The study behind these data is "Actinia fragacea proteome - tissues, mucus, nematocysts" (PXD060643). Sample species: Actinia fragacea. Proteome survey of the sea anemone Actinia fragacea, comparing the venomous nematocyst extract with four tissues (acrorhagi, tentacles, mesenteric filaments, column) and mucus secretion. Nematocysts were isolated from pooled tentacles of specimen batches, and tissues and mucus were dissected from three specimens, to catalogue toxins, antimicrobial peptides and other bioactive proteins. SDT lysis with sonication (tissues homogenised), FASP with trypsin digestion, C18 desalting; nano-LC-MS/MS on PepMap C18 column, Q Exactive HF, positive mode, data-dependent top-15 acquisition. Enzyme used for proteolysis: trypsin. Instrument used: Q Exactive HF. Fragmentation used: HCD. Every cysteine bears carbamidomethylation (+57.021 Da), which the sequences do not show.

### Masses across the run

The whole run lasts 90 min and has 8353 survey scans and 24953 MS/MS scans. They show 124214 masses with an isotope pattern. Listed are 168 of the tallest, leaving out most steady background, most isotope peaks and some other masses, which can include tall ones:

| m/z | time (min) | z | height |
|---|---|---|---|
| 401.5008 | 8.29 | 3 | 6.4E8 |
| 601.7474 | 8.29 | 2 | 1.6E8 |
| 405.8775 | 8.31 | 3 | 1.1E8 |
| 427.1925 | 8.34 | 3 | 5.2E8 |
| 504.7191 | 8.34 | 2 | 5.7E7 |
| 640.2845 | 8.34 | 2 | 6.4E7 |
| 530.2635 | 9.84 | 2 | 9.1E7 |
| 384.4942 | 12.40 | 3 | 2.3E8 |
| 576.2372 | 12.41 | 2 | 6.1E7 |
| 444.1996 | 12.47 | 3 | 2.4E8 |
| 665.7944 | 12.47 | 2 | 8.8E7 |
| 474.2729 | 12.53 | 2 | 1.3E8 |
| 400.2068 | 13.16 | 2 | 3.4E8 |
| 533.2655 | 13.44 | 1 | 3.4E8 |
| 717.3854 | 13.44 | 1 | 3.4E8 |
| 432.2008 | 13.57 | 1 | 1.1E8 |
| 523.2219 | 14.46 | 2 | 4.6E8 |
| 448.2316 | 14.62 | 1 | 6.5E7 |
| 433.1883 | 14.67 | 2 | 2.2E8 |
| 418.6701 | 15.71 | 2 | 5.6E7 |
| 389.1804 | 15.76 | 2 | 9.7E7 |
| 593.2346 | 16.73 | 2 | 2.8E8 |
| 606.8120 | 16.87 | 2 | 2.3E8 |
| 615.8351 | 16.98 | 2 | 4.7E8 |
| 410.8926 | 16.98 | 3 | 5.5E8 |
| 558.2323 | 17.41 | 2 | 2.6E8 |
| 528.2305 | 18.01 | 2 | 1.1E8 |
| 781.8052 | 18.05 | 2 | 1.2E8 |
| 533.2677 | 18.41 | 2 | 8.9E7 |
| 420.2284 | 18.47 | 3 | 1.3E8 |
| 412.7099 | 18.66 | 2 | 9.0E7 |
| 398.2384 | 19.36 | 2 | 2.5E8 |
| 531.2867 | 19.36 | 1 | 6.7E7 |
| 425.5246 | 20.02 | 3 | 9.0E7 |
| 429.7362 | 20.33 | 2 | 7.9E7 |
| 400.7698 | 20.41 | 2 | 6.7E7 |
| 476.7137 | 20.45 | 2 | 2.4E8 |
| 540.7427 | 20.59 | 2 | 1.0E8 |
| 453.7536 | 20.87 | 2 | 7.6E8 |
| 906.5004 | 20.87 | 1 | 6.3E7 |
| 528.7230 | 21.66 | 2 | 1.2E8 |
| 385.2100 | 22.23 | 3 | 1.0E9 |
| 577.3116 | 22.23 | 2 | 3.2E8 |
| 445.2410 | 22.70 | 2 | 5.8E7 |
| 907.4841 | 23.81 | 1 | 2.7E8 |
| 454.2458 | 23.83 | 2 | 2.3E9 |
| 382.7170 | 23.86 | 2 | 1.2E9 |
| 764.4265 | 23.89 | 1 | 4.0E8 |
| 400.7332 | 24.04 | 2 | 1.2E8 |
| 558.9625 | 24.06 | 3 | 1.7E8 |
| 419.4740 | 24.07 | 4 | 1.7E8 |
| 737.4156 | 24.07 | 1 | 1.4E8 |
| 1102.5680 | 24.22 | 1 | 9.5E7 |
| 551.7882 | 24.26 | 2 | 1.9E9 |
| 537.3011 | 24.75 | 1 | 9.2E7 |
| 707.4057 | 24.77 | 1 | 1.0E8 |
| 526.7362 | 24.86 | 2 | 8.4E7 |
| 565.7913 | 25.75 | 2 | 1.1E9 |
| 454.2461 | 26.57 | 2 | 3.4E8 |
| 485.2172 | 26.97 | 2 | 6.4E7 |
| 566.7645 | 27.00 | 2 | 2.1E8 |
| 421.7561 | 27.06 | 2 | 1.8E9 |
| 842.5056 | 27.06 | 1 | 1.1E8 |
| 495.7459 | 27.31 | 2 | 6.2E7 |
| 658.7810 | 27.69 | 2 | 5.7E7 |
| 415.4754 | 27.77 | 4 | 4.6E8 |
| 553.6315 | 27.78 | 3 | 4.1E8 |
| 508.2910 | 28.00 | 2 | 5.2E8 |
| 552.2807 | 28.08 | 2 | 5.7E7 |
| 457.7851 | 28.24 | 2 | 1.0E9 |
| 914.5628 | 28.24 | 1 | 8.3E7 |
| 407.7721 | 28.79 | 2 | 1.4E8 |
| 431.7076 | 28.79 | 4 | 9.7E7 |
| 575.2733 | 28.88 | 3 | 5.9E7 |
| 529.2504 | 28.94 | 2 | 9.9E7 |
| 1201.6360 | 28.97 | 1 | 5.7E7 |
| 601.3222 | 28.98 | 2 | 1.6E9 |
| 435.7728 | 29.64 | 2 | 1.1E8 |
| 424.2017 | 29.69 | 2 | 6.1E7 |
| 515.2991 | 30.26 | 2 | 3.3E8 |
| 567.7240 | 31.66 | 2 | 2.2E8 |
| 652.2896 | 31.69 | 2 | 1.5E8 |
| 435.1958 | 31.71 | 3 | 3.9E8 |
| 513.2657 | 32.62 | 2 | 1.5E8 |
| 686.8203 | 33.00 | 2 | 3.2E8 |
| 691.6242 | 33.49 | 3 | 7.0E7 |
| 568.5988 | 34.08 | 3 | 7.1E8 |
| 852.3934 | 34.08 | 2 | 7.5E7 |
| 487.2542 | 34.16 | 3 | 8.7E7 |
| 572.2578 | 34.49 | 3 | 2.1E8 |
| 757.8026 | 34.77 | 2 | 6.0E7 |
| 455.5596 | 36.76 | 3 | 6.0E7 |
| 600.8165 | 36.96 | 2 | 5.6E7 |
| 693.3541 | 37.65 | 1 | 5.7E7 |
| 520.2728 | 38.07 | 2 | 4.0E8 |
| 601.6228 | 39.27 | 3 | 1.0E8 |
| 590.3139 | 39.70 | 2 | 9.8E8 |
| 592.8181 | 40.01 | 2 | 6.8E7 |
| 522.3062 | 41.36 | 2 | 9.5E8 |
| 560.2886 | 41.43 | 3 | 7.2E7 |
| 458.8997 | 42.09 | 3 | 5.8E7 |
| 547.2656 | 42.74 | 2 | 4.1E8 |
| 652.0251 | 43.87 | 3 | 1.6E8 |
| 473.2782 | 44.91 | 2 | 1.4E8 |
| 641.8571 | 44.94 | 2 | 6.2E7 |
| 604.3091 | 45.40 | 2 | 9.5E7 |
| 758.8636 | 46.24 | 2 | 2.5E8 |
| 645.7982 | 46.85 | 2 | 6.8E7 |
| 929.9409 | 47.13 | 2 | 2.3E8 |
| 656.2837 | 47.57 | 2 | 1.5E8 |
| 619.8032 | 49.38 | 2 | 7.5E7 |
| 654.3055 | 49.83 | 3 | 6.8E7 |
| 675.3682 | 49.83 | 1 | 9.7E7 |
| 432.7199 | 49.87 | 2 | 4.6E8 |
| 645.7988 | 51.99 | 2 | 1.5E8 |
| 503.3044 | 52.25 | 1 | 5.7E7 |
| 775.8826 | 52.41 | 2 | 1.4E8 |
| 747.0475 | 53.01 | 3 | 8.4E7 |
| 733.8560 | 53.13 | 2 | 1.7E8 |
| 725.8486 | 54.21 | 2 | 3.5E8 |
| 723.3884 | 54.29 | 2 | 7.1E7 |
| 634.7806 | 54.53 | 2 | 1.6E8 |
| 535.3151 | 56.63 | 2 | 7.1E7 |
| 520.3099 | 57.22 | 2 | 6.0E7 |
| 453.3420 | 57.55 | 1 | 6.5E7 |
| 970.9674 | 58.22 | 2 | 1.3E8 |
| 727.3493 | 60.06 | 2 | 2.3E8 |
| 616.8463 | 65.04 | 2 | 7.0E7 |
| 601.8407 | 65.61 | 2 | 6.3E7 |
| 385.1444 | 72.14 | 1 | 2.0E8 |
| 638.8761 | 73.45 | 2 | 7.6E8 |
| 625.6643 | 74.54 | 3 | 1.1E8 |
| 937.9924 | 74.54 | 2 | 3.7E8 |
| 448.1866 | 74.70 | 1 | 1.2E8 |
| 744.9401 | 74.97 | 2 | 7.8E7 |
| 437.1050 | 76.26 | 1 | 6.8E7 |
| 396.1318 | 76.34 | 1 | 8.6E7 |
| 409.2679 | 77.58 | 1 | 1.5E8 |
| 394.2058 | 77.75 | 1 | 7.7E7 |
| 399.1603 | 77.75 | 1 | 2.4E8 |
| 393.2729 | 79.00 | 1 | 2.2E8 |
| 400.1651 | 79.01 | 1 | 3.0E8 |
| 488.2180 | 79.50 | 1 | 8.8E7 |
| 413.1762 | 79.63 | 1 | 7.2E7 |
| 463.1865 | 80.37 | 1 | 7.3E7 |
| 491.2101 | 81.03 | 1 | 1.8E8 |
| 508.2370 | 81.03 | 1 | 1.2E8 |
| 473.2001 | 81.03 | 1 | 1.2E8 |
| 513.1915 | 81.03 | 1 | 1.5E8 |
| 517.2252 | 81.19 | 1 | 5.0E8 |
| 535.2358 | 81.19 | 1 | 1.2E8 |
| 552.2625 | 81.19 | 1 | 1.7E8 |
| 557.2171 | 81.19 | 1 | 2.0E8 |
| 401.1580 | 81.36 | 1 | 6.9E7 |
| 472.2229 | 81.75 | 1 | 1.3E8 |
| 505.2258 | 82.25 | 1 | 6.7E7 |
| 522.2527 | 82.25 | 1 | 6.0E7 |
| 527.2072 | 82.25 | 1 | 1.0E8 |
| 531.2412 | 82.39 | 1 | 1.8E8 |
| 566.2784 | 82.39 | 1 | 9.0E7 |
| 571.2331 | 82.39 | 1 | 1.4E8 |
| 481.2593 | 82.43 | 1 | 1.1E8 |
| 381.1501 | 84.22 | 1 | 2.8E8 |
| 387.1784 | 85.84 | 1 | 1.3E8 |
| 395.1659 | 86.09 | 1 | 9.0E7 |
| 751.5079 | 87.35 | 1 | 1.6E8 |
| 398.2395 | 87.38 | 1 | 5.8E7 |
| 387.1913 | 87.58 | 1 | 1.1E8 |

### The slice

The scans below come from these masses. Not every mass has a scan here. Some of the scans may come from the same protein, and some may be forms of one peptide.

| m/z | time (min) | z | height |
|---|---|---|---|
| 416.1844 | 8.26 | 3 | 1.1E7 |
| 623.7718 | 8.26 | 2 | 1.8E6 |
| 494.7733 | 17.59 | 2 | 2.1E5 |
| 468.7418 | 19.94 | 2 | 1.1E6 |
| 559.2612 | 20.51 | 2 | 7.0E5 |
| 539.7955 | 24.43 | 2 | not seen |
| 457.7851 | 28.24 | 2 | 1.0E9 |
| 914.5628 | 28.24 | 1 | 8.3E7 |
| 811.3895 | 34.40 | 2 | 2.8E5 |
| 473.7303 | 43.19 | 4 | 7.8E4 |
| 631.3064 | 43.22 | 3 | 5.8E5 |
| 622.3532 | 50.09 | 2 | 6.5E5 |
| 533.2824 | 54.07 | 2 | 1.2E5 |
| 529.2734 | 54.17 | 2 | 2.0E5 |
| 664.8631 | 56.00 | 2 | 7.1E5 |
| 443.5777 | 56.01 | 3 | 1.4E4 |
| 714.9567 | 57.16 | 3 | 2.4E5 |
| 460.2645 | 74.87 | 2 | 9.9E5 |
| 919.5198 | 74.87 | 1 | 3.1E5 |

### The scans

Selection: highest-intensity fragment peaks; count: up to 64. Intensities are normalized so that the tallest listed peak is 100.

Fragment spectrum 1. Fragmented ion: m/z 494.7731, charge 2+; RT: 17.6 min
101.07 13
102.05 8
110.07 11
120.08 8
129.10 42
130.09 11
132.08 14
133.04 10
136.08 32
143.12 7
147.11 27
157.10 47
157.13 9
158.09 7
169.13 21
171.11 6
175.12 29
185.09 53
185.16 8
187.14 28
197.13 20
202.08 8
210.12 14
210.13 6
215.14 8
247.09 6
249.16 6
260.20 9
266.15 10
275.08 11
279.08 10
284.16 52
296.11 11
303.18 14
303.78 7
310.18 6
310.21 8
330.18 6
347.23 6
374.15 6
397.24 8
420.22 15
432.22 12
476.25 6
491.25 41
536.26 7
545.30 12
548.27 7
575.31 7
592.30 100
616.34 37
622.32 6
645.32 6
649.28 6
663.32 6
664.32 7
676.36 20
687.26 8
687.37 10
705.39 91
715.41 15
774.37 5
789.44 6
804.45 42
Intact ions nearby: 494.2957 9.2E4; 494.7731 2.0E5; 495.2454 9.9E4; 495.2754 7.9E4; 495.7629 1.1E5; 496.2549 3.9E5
Rank 1: SPVLTATSGR
How sure: firm, 99%
Identified fragments: 157.10 = a2 | 158.09 = y1-17 | 169.13 = int(PV-28) | 175.12 = y1 | 185.09 = b2 | 187.14 = int(LT-28) | 197.13 = int(PV) | 215.14 = int(LT) | 266.15 = b3-18 | 284.16 = b3 | 310.21 = int(PVL) | 397.24 = b4 | 420.22 = y4 | 491.25 = y5 | 592.30 = y6 | 687.37 = y7-18 | 705.39 = y7 | 804.45 = y8

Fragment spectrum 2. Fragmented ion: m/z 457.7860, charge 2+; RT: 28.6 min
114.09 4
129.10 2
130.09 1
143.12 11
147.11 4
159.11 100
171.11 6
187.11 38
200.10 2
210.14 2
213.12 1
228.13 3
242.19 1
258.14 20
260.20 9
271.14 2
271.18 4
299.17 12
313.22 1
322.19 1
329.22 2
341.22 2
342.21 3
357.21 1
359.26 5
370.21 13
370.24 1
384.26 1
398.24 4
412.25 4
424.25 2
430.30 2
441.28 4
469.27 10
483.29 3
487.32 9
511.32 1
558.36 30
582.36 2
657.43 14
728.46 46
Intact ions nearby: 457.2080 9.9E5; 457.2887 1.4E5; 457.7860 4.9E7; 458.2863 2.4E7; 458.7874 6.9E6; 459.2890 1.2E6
Rank 1: SVAVAGAVIK
How sure: firm, 99%
Identified fragments: 129.10 = y1-18 | 130.09 = y1-17 | 143.12 = int(VA-28) | 147.11 = y1 | 159.11 = a2 | 171.11 = int(VA) | 187.11 = b2 | 200.10 = int(AGA) | 228.13 = int(VAG) | 242.19 = y2-18 | 258.14 = b3 | 260.20 = y2 | 299.17 = int(AVAG) | 329.22 = y7^2 | 341.22 = int(VAVA) | 357.21 = b4 | 359.26 = y3 | 430.30 = y4 | 487.32 = y5 | 558.36 = y6 | 657.43 = y7 | 728.46 = y8

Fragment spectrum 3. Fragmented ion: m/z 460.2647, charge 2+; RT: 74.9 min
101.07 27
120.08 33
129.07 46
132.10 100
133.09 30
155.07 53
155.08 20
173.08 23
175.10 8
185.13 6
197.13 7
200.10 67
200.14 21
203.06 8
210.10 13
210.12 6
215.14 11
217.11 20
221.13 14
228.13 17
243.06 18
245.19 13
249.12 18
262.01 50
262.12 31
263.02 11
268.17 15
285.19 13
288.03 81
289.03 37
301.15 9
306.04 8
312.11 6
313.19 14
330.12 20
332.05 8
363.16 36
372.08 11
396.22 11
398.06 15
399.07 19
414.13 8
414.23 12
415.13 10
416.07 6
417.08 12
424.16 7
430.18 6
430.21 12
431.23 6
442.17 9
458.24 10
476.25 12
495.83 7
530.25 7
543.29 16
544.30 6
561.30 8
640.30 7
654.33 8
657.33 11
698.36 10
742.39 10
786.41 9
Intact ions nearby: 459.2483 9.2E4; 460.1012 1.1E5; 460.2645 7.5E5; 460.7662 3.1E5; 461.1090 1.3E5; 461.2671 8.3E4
Rank 1: GAALTFNIL
How sure: firm, 99%
Identified fragments: 101.07 = a2 | 120.08 = immonium F | 129.07 = b2 | 132.10 = y1 | 200.10 = b3 | 245.19 = y2 | 285.19 = a4 | 313.19 = b4 | 363.16 = int(TFN) | 396.22 = b5-18 | 414.23 = b5 | 476.25 = int(LTFN) | 543.29 = b6-18 | 561.30 = b6 | 657.33 = b7-18

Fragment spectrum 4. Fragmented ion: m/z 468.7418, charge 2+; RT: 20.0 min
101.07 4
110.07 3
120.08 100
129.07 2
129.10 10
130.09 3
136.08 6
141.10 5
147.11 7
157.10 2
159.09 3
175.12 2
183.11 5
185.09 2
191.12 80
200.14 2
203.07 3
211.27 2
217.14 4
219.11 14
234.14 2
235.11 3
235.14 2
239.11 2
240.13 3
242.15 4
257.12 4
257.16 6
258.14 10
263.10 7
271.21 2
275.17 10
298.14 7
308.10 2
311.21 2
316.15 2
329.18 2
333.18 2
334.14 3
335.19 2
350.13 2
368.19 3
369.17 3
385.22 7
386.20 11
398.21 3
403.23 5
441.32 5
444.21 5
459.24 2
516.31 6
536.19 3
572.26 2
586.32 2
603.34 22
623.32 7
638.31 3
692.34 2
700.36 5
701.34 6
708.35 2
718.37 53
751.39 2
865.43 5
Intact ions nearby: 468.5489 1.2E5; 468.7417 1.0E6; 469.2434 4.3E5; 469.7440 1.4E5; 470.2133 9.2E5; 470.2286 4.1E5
Rank 1: AFDSLQQK
How sure: firm, 99%
Identified fragments: 101.07 = immonium Q | 120.08 = immonium F | 129.10 = y1-18 | 130.09 = y1-17 | 147.11 = y1 | 191.12 = a2 | 203.07 = int(DS) | 219.11 = b2 | 235.11 = int(FD-28) | 242.15 = int(LQ) | 257.12 = int(QQ) | 257.16 = y2-18 | 258.14 = y2-17 | 263.10 = int(FD) | 275.17 = y2 | 298.14 = int(DSL-18) | 316.15 = int(DSL) | 329.18 = int(SLQ) | 334.14 = b3 | 350.13 = int(FDS) | 385.22 = y3-18 | 386.20 = y3-17 | 403.23 = y3 | 444.21 = int(DSLQ) | 516.31 = y4 | 586.32 = y5-17 | 603.34 = y5 | 700.36 = y6-18 | 701.34 = y6-17 | 718.37 = y6 | 865.43 = y7

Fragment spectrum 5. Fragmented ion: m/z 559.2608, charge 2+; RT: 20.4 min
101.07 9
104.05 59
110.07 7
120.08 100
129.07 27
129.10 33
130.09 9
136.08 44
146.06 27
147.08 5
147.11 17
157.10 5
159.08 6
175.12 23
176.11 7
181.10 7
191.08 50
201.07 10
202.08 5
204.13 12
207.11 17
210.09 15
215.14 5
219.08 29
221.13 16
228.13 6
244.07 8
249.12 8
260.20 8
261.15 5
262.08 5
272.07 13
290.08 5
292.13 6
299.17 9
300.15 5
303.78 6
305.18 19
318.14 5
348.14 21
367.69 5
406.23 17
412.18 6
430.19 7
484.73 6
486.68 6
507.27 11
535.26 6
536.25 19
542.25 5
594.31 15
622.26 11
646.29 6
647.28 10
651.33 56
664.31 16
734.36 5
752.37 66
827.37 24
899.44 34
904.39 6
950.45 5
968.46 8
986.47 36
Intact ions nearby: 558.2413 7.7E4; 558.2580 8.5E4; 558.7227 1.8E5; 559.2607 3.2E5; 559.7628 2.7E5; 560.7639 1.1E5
Rank 1: MSFTGSTTTGK
How sure: firm, 99%
Identified fragments: 104.05 = immonium M | 120.08 = immonium F | 129.10 = y1-18 | 130.09 = y1-17 | 147.11 = y1 | 159.08 = int(TG) | 191.08 = a2 | 201.07 = b2-18 | 204.13 = y2 | 219.08 = b2 | 221.13 = int(FT-28) | 249.12 = int(FT) | 305.18 = y3 | 348.14 = b3-18 | 367.69 = y8-18^2 | 406.23 = y4 | 484.73 = y10-18^2 | 507.27 = y5 | 594.31 = y6 | 651.33 = y7 | 734.36 = y8-18 | 752.37 = y8 | 899.44 = y9 | 968.46 = y10-18 | 986.47 = y10

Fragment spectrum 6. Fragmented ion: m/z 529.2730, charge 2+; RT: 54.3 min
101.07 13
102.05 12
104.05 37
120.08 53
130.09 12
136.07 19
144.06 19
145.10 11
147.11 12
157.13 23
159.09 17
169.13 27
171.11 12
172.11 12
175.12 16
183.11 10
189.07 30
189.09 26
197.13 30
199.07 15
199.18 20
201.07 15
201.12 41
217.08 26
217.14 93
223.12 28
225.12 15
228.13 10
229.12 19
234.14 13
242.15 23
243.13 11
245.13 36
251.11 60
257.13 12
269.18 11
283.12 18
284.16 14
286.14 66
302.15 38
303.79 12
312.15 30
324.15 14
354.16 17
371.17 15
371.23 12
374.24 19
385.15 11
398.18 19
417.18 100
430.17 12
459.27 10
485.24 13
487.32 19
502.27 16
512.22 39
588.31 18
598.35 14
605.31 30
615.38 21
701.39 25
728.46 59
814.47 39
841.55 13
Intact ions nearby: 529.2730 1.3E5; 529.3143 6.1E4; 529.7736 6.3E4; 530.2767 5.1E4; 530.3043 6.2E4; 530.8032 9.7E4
Rank 1: [Gln->pyro-Glu]-QIEVLEESK
How sure: good, 90%
Identified fragments: 101.07 = immonium Q | 102.05 = immonium E | 130.09 = y1-17 | 147.11 = y1 | 197.13 = a2 | 225.12 = b2 | 234.14 = y2 | 354.16 = b3 | 605.31 = y5

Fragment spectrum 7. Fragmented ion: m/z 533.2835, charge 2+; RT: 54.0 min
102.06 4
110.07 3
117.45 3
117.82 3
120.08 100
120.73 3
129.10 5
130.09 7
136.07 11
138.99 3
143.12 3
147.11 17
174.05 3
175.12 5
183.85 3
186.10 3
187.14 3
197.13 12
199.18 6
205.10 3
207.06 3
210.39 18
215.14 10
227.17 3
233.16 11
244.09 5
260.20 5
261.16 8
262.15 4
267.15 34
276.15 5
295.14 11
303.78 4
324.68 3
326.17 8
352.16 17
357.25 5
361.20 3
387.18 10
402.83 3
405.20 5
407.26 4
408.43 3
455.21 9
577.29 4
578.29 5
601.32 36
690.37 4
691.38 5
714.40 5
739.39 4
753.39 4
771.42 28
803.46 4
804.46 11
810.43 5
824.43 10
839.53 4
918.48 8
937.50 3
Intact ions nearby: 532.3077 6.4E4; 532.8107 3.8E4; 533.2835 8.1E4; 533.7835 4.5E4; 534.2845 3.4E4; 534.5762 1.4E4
Rank 1: FFGLPVEEK
How sure: firm, 99%
Identified fragments: 102.06 = immonium E | 120.08 = immonium F | 129.10 = y1-18 | 130.09 = y1-17 | 147.11 = y1 | 197.13 = int(PV) | 205.10 = int(FG) | 267.15 = a2 | 276.15 = y2 | 295.14 = b2 | 326.17 = int(PVE) | 352.16 = b3 | 387.18 = y3-18 | 405.20 = y3 | 455.21 = int(PVEE) | 601.32 = y5 | 714.40 = y6 | 771.42 = y7 | 918.48 = y8

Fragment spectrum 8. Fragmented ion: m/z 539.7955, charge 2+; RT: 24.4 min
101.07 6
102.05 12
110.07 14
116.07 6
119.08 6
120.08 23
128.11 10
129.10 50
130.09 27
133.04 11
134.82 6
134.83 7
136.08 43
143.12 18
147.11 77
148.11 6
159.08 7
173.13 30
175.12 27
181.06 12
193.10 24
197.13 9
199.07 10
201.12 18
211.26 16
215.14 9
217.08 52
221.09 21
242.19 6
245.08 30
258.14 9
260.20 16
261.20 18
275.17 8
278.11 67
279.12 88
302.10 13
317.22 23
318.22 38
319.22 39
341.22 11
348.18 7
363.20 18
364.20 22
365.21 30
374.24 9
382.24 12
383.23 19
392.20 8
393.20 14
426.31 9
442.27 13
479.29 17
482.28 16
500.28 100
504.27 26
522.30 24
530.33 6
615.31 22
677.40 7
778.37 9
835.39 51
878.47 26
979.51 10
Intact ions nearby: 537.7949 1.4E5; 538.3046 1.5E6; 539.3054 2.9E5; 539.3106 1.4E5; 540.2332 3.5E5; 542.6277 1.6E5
Rank 1: VTGGSFGVVQK
How sure: firm, 99%
Identified fragments: 101.07 = immonium Q | 120.08 = immonium F | 129.10 = y1-18 | 130.09 = y1-17 | 147.11 = y1 | 173.13 = a2 | 201.12 = b2 | 258.14 = b3 | 275.17 = y2 | 374.24 = y3 | 530.33 = y5 | 677.40 = y6 | 878.47 = y9 | 979.51 = y10
Likely co-fragmented peptide: DEGYDPVER, 2+, precursor 540.23. Ions: 175.12 = y1 | 245.08 = b2 | 302.10 = b3 | 500.28 = y4 | 615.31 = y5 | 778.37 = y6 | 835.39 = y7

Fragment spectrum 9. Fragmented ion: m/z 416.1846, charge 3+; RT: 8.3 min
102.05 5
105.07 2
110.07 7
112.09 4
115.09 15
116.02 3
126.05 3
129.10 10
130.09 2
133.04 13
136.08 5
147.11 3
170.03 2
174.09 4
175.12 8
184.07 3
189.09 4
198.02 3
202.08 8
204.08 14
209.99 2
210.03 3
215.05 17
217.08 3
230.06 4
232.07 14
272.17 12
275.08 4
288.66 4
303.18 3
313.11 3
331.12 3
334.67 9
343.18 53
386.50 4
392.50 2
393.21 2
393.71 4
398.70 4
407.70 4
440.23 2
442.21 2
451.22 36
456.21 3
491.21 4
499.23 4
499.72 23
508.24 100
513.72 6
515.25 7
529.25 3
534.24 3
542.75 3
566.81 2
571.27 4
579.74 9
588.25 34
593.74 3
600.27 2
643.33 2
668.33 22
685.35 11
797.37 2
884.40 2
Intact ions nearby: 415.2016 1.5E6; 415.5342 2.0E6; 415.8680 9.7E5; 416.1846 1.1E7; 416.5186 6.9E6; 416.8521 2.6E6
Rank 1: ACNSEPCRPR
How sure: firm, 99%
Identified fragments: 102.05 = immonium E | 112.09 = immonium R-17 | 133.04 = immonium C(cam) | 174.09 = int(NS-28) | 175.12 = y1 | 184.07 = int(NS-18) | 189.09 = int(SE-28) | 202.08 = int(NS) | 204.08 = a2 | 217.08 = int(SE) | 232.07 = b2 | 272.17 = y2 | 275.08 = int(CN) | 313.11 = int(NSE-18) | 331.12 = int(NSE) | 334.67 = y5-17^2 | 343.18 = y5^2 | 392.50 = y9^3 | 398.70 = y6-18^2 | 407.70 = y6^2 | 442.21 = y7-18^2 | 451.22 = y7^2 | 499.23 = y8-18^2 | 499.72 = y8-17^2 | 508.24 = y8^2 | 571.27 = y4-17 | 579.74 = y9-17^2 | 588.25 = y9^2 | 668.33 = y5-17 | 685.35 = y5 | 797.37 = y6-17 | 884.40 = y7-17

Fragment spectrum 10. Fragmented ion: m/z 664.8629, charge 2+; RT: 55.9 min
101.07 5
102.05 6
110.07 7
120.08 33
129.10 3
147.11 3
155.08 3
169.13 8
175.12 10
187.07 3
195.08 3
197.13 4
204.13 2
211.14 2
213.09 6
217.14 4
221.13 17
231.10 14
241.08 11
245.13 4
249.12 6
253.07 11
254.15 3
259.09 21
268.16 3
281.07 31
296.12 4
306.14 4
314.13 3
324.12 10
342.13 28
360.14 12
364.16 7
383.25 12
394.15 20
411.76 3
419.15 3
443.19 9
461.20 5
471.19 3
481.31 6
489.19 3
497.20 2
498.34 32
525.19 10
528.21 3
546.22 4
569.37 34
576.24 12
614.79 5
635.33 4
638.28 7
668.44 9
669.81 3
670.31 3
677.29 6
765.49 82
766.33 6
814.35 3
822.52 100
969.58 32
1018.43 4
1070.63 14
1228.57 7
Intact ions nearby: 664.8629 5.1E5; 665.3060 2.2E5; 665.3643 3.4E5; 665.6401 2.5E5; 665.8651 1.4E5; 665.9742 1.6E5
Rank 1: EETFGPVAPLIR
How sure: firm, 99%
Identified fragments: 102.05 = a1 | 120.08 = immonium F | 155.08 = int(GP) | 169.13 = int(PV-28) | 175.12 = y1 | 197.13 = int(PV) | 211.14 = int(PL) | 221.13 = int(TF-28) | 231.10 = a2 | 241.08 = b2-18 | 249.12 = int(TF) | 254.15 = int(GPV) | 259.09 = b2 | 268.16 = int(PVA) | 306.14 = int(TFG) | 342.13 = b3-18 | 360.14 = b3 | 383.25 = y7^2 | 411.76 = y8^2 | 481.31 = y4-17 | 489.19 = b4-18 | 498.34 = y4 | 546.22 = b5-18 | 569.37 = y5 | 668.44 = y6 | 765.49 = y7 | 822.52 = y8 | 969.58 = y9 | 1070.63 = y10

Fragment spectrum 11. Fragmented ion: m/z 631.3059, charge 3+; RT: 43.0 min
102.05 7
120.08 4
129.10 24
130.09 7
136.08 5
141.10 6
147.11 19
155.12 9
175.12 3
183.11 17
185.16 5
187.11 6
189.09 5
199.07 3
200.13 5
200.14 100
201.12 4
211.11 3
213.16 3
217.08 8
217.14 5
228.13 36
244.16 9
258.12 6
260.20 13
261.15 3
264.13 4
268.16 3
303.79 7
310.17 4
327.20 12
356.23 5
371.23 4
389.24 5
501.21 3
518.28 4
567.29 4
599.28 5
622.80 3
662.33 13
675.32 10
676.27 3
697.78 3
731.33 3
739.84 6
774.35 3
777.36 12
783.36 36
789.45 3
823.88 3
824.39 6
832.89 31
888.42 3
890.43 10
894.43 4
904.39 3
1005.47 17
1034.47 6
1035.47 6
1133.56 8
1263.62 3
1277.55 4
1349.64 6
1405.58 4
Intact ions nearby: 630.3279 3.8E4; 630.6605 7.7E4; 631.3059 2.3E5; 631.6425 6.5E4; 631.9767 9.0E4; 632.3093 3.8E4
Rank 1: NLVSESEKDLDGSEELK
How sure: firm, 99%
Identified fragments: 102.05 = immonium E | 129.10 = y1-18 | 130.09 = y1-17 | 147.11 = y1 | 185.16 = int(LV-28) | 187.11 = int(VS) | 189.09 = int(SE-28) | 199.07 = int(SE-18) | 200.14 = a2 | 211.11 = b2-17 | 213.16 = int(LV) | 217.08 = int(SE) | 228.13 = b2 | 260.20 = y2 | 310.17 = b3-17 | 327.20 = b3 | 371.23 = y3-18 | 389.24 = y3 | 518.28 = y4 | 567.29 = y10^2 | 622.80 = y11-18^2 | 662.33 = y6 | 675.32 = y12^2 | 731.33 = y13-17^2 | 739.84 = y13^2 | 774.35 = y14-18^2 | 777.36 = y7 | 783.36 = y14^2 | 823.88 = y15-18^2 | 824.39 = y15-18^2 iso1 | 832.89 = y15^2 | 890.43 = y8 | 1005.47 = y9 | 1133.56 = y10 | 1349.64 = y12

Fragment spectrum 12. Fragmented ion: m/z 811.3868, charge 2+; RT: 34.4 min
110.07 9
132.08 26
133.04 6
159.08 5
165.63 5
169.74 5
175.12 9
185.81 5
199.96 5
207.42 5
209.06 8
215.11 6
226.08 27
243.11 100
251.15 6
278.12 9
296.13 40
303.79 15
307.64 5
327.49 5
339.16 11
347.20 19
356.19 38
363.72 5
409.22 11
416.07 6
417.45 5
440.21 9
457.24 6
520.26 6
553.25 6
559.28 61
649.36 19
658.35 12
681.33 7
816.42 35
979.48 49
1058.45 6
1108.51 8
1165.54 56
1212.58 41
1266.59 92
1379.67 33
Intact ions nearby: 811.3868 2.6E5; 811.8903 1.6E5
Rank 1: NQLTGEYGTVPDTAR
How sure: good, 90%
Identified fragments: 159.08 = int(TG) | 175.12 = y1 | 215.11 = a2 | 226.08 = b2-17 | 243.11 = b2 | 339.16 = b3-17 | 347.20 = y3 | 356.19 = b3 | 440.21 = b4-17 | 457.24 = b4 | 559.28 = y5 | 658.35 = y6 | 681.33 = y13-18^2 | 816.42 = y8 | 979.48 = y9 | 1108.51 = y10 | 1165.54 = y11 | 1266.59 = y12 | 1379.67 = y13

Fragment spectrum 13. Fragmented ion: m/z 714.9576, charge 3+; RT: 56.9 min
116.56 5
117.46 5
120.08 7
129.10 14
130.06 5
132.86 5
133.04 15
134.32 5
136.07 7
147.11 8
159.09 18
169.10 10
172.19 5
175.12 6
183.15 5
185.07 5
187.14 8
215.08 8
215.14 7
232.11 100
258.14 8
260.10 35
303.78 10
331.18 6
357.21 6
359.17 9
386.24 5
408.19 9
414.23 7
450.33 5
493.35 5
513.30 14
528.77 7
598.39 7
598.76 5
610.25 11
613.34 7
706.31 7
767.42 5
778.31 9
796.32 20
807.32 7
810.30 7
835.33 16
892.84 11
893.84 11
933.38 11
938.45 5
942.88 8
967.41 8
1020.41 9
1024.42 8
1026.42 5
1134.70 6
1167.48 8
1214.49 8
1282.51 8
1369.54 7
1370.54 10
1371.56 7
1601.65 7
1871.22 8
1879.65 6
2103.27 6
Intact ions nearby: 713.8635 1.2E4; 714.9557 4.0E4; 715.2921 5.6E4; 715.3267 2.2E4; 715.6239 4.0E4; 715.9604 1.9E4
Rank 1: CVVDGGWSDFSHWSDCTK
How sure: firm, 99%
Identified fragments: 120.08 = immonium F | 129.10 = y1-18 | 133.04 = a1 | 147.11 = y1 | 159.09 = immonium W | 232.11 = a2 | 260.10 = b2 | 331.18 = a3 | 359.17 = b3 | 408.19 = y3 | 610.25 = y5 | 778.31 = y12^2 | 796.32 = y6 | 835.33 = y14^2 | 892.84 = y15^2 | 933.38 = y7 | 1020.41 = y8 | 1167.48 = y9 | 1282.51 = y10 | 1369.54 = y11 | 1370.54 = y11 iso1

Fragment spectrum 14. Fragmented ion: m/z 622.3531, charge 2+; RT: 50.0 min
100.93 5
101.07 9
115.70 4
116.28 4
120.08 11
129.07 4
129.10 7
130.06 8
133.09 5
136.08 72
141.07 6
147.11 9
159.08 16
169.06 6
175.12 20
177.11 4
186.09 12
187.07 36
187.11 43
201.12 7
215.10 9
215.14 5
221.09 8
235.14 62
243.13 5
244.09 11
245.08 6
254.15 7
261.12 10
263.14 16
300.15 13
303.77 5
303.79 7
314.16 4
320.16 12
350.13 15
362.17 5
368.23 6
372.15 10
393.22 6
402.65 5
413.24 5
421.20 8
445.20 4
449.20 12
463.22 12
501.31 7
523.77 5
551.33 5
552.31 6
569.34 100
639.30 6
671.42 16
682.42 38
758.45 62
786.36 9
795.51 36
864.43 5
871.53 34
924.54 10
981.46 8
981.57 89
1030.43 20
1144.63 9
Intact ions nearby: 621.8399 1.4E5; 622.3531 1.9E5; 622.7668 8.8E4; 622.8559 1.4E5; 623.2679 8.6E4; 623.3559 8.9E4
Rank 1: VYGEIIPSPIR
How sure: firm, 99%
Identified fragments: 136.08 = immonium Y | 159.08 = int(GE-28) | 169.06 = int(GE-18) | 175.12 = y1 | 187.07 = int(GE) | 215.14 = int(EI-28) | 221.09 = int(YG) | 235.14 = a2 | 243.13 = int(EI) | 263.14 = b2 | 300.15 = int(GEI) | 320.16 = b3 | 350.13 = int(YGE) | 368.23 = y3-17 | 413.24 = int(GEII) | 421.20 = a4 | 449.20 = b4 | 463.22 = int(YGEI) | 551.33 = y5-18 | 552.31 = y5-17 | 569.34 = y5 | 682.42 = y6 | 795.51 = y7 | 924.54 = y8 | 981.57 = y9 | 1144.63 = y10

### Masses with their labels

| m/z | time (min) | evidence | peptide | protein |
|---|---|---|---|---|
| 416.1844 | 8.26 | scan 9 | ACNSEPCRPR | A disintegrin and metalloproteinase with thrombospondin motifs adt-2-like (A0A6P8H0I0) |
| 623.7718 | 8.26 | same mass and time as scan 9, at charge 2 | ACNSEPCRPR | A disintegrin and metalloproteinase with thrombospondin motifs adt-2-like (A0A6P8H0I0) |
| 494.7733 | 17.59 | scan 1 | SPVLTATSGR | Metalloendopeptidase (A0A6P8H7W8) |
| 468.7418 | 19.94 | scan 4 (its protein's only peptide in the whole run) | AFDSLQQK | Tetraspanin (A0A6P8J1T2) (rests on one peptide) |
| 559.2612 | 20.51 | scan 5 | MSFTGSTTTGK | Succinate-semialdehyde dehydrogenase (A0A6P8IHX6) |
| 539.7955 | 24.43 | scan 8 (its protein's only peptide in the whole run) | VTGGSFGVVQK | Uncharacterized protein LOC116300887 (A0A6P8IGA9) (rests on one peptide) |
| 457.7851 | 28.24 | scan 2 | SVAVAGAVIK | DELTA-actitoxin-Afr1d (P0DUW9) |
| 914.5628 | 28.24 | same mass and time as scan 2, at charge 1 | SVAVAGAVIK | DELTA-actitoxin-Afr1d (P0DUW9) |
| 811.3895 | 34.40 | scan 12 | NQLTGEYGTVPDTAR | Aconitate hydratase, mitochondrial (A0A6P8IWQ4) |
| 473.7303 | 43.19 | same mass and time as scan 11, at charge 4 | NLVSESEKDLDGSEELK | Tubulin-specific chaperone A (A0A6P8J110) |
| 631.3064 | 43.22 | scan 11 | NLVSESEKDLDGSEELK | Tubulin-specific chaperone A (A0A6P8J110) |
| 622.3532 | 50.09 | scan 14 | VYGEIIPSPIR | Succinate-semialdehyde dehydrogenase (A0A6P8IHX6) |
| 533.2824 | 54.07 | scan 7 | FFGLPVEEK | LOW QUALITY PROTEIN: 2-oxoglutarate-dependent dioxygenase htyE-like (A0A6P8HQ31) |
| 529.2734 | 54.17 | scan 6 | [Gln->pyro-Glu]-QIEVLEESK | Tubulin-specific chaperone A (A0A6P8J110) |
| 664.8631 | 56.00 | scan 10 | EETFGPVAPLIR | Succinate-semialdehyde dehydrogenase (A0A6P8IHX6) |
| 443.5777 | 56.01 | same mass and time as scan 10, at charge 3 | EETFGPVAPLIR | Succinate-semialdehyde dehydrogenase (A0A6P8IHX6) |
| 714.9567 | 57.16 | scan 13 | CVVDGGWSDFSHWSDCTK | A disintegrin and metalloproteinase with thrombospondin motifs adt-2-like (A0A6P8H0I0) |
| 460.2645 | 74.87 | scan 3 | GAALTFNIL | DELTA-actitoxin-Afr1d (P0DUW9) |
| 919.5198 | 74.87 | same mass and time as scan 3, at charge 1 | GAALTFNIL | DELTA-actitoxin-Afr1d (P0DUW9) |

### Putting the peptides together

- Scans 2 and 3: 2 peptides of DELTA-actitoxin-Afr1d (P0DUW9, Actinia fragacea). These scans cover residues 1-19 of its 20 residues.
- Scans 5, 10 and 14: 3 peptides of Succinate-semialdehyde dehydrogenase (LOC116301406, A0A6P8IHX6, Actinia tenebrosa). These scans cover residues 134-144, 240-250 and 397-408 of its 497 residues.
- Scans 6 and 11: 2 peptides of Tubulin-specific chaperone A (LOC116307163, A0A6P8J110, Actinia tenebrosa). These scans cover residues 56-64 and 83-99 of its 112 residues.
- Scans 9 and 13: 2 peptides of A disintegrin and metalloproteinase with thrombospondin motifs adt-2-like (LOC116287402, A0A6P8H0I0, Actinia tenebrosa). These scans cover residues 170-187 and 221-230 of its 344 residues.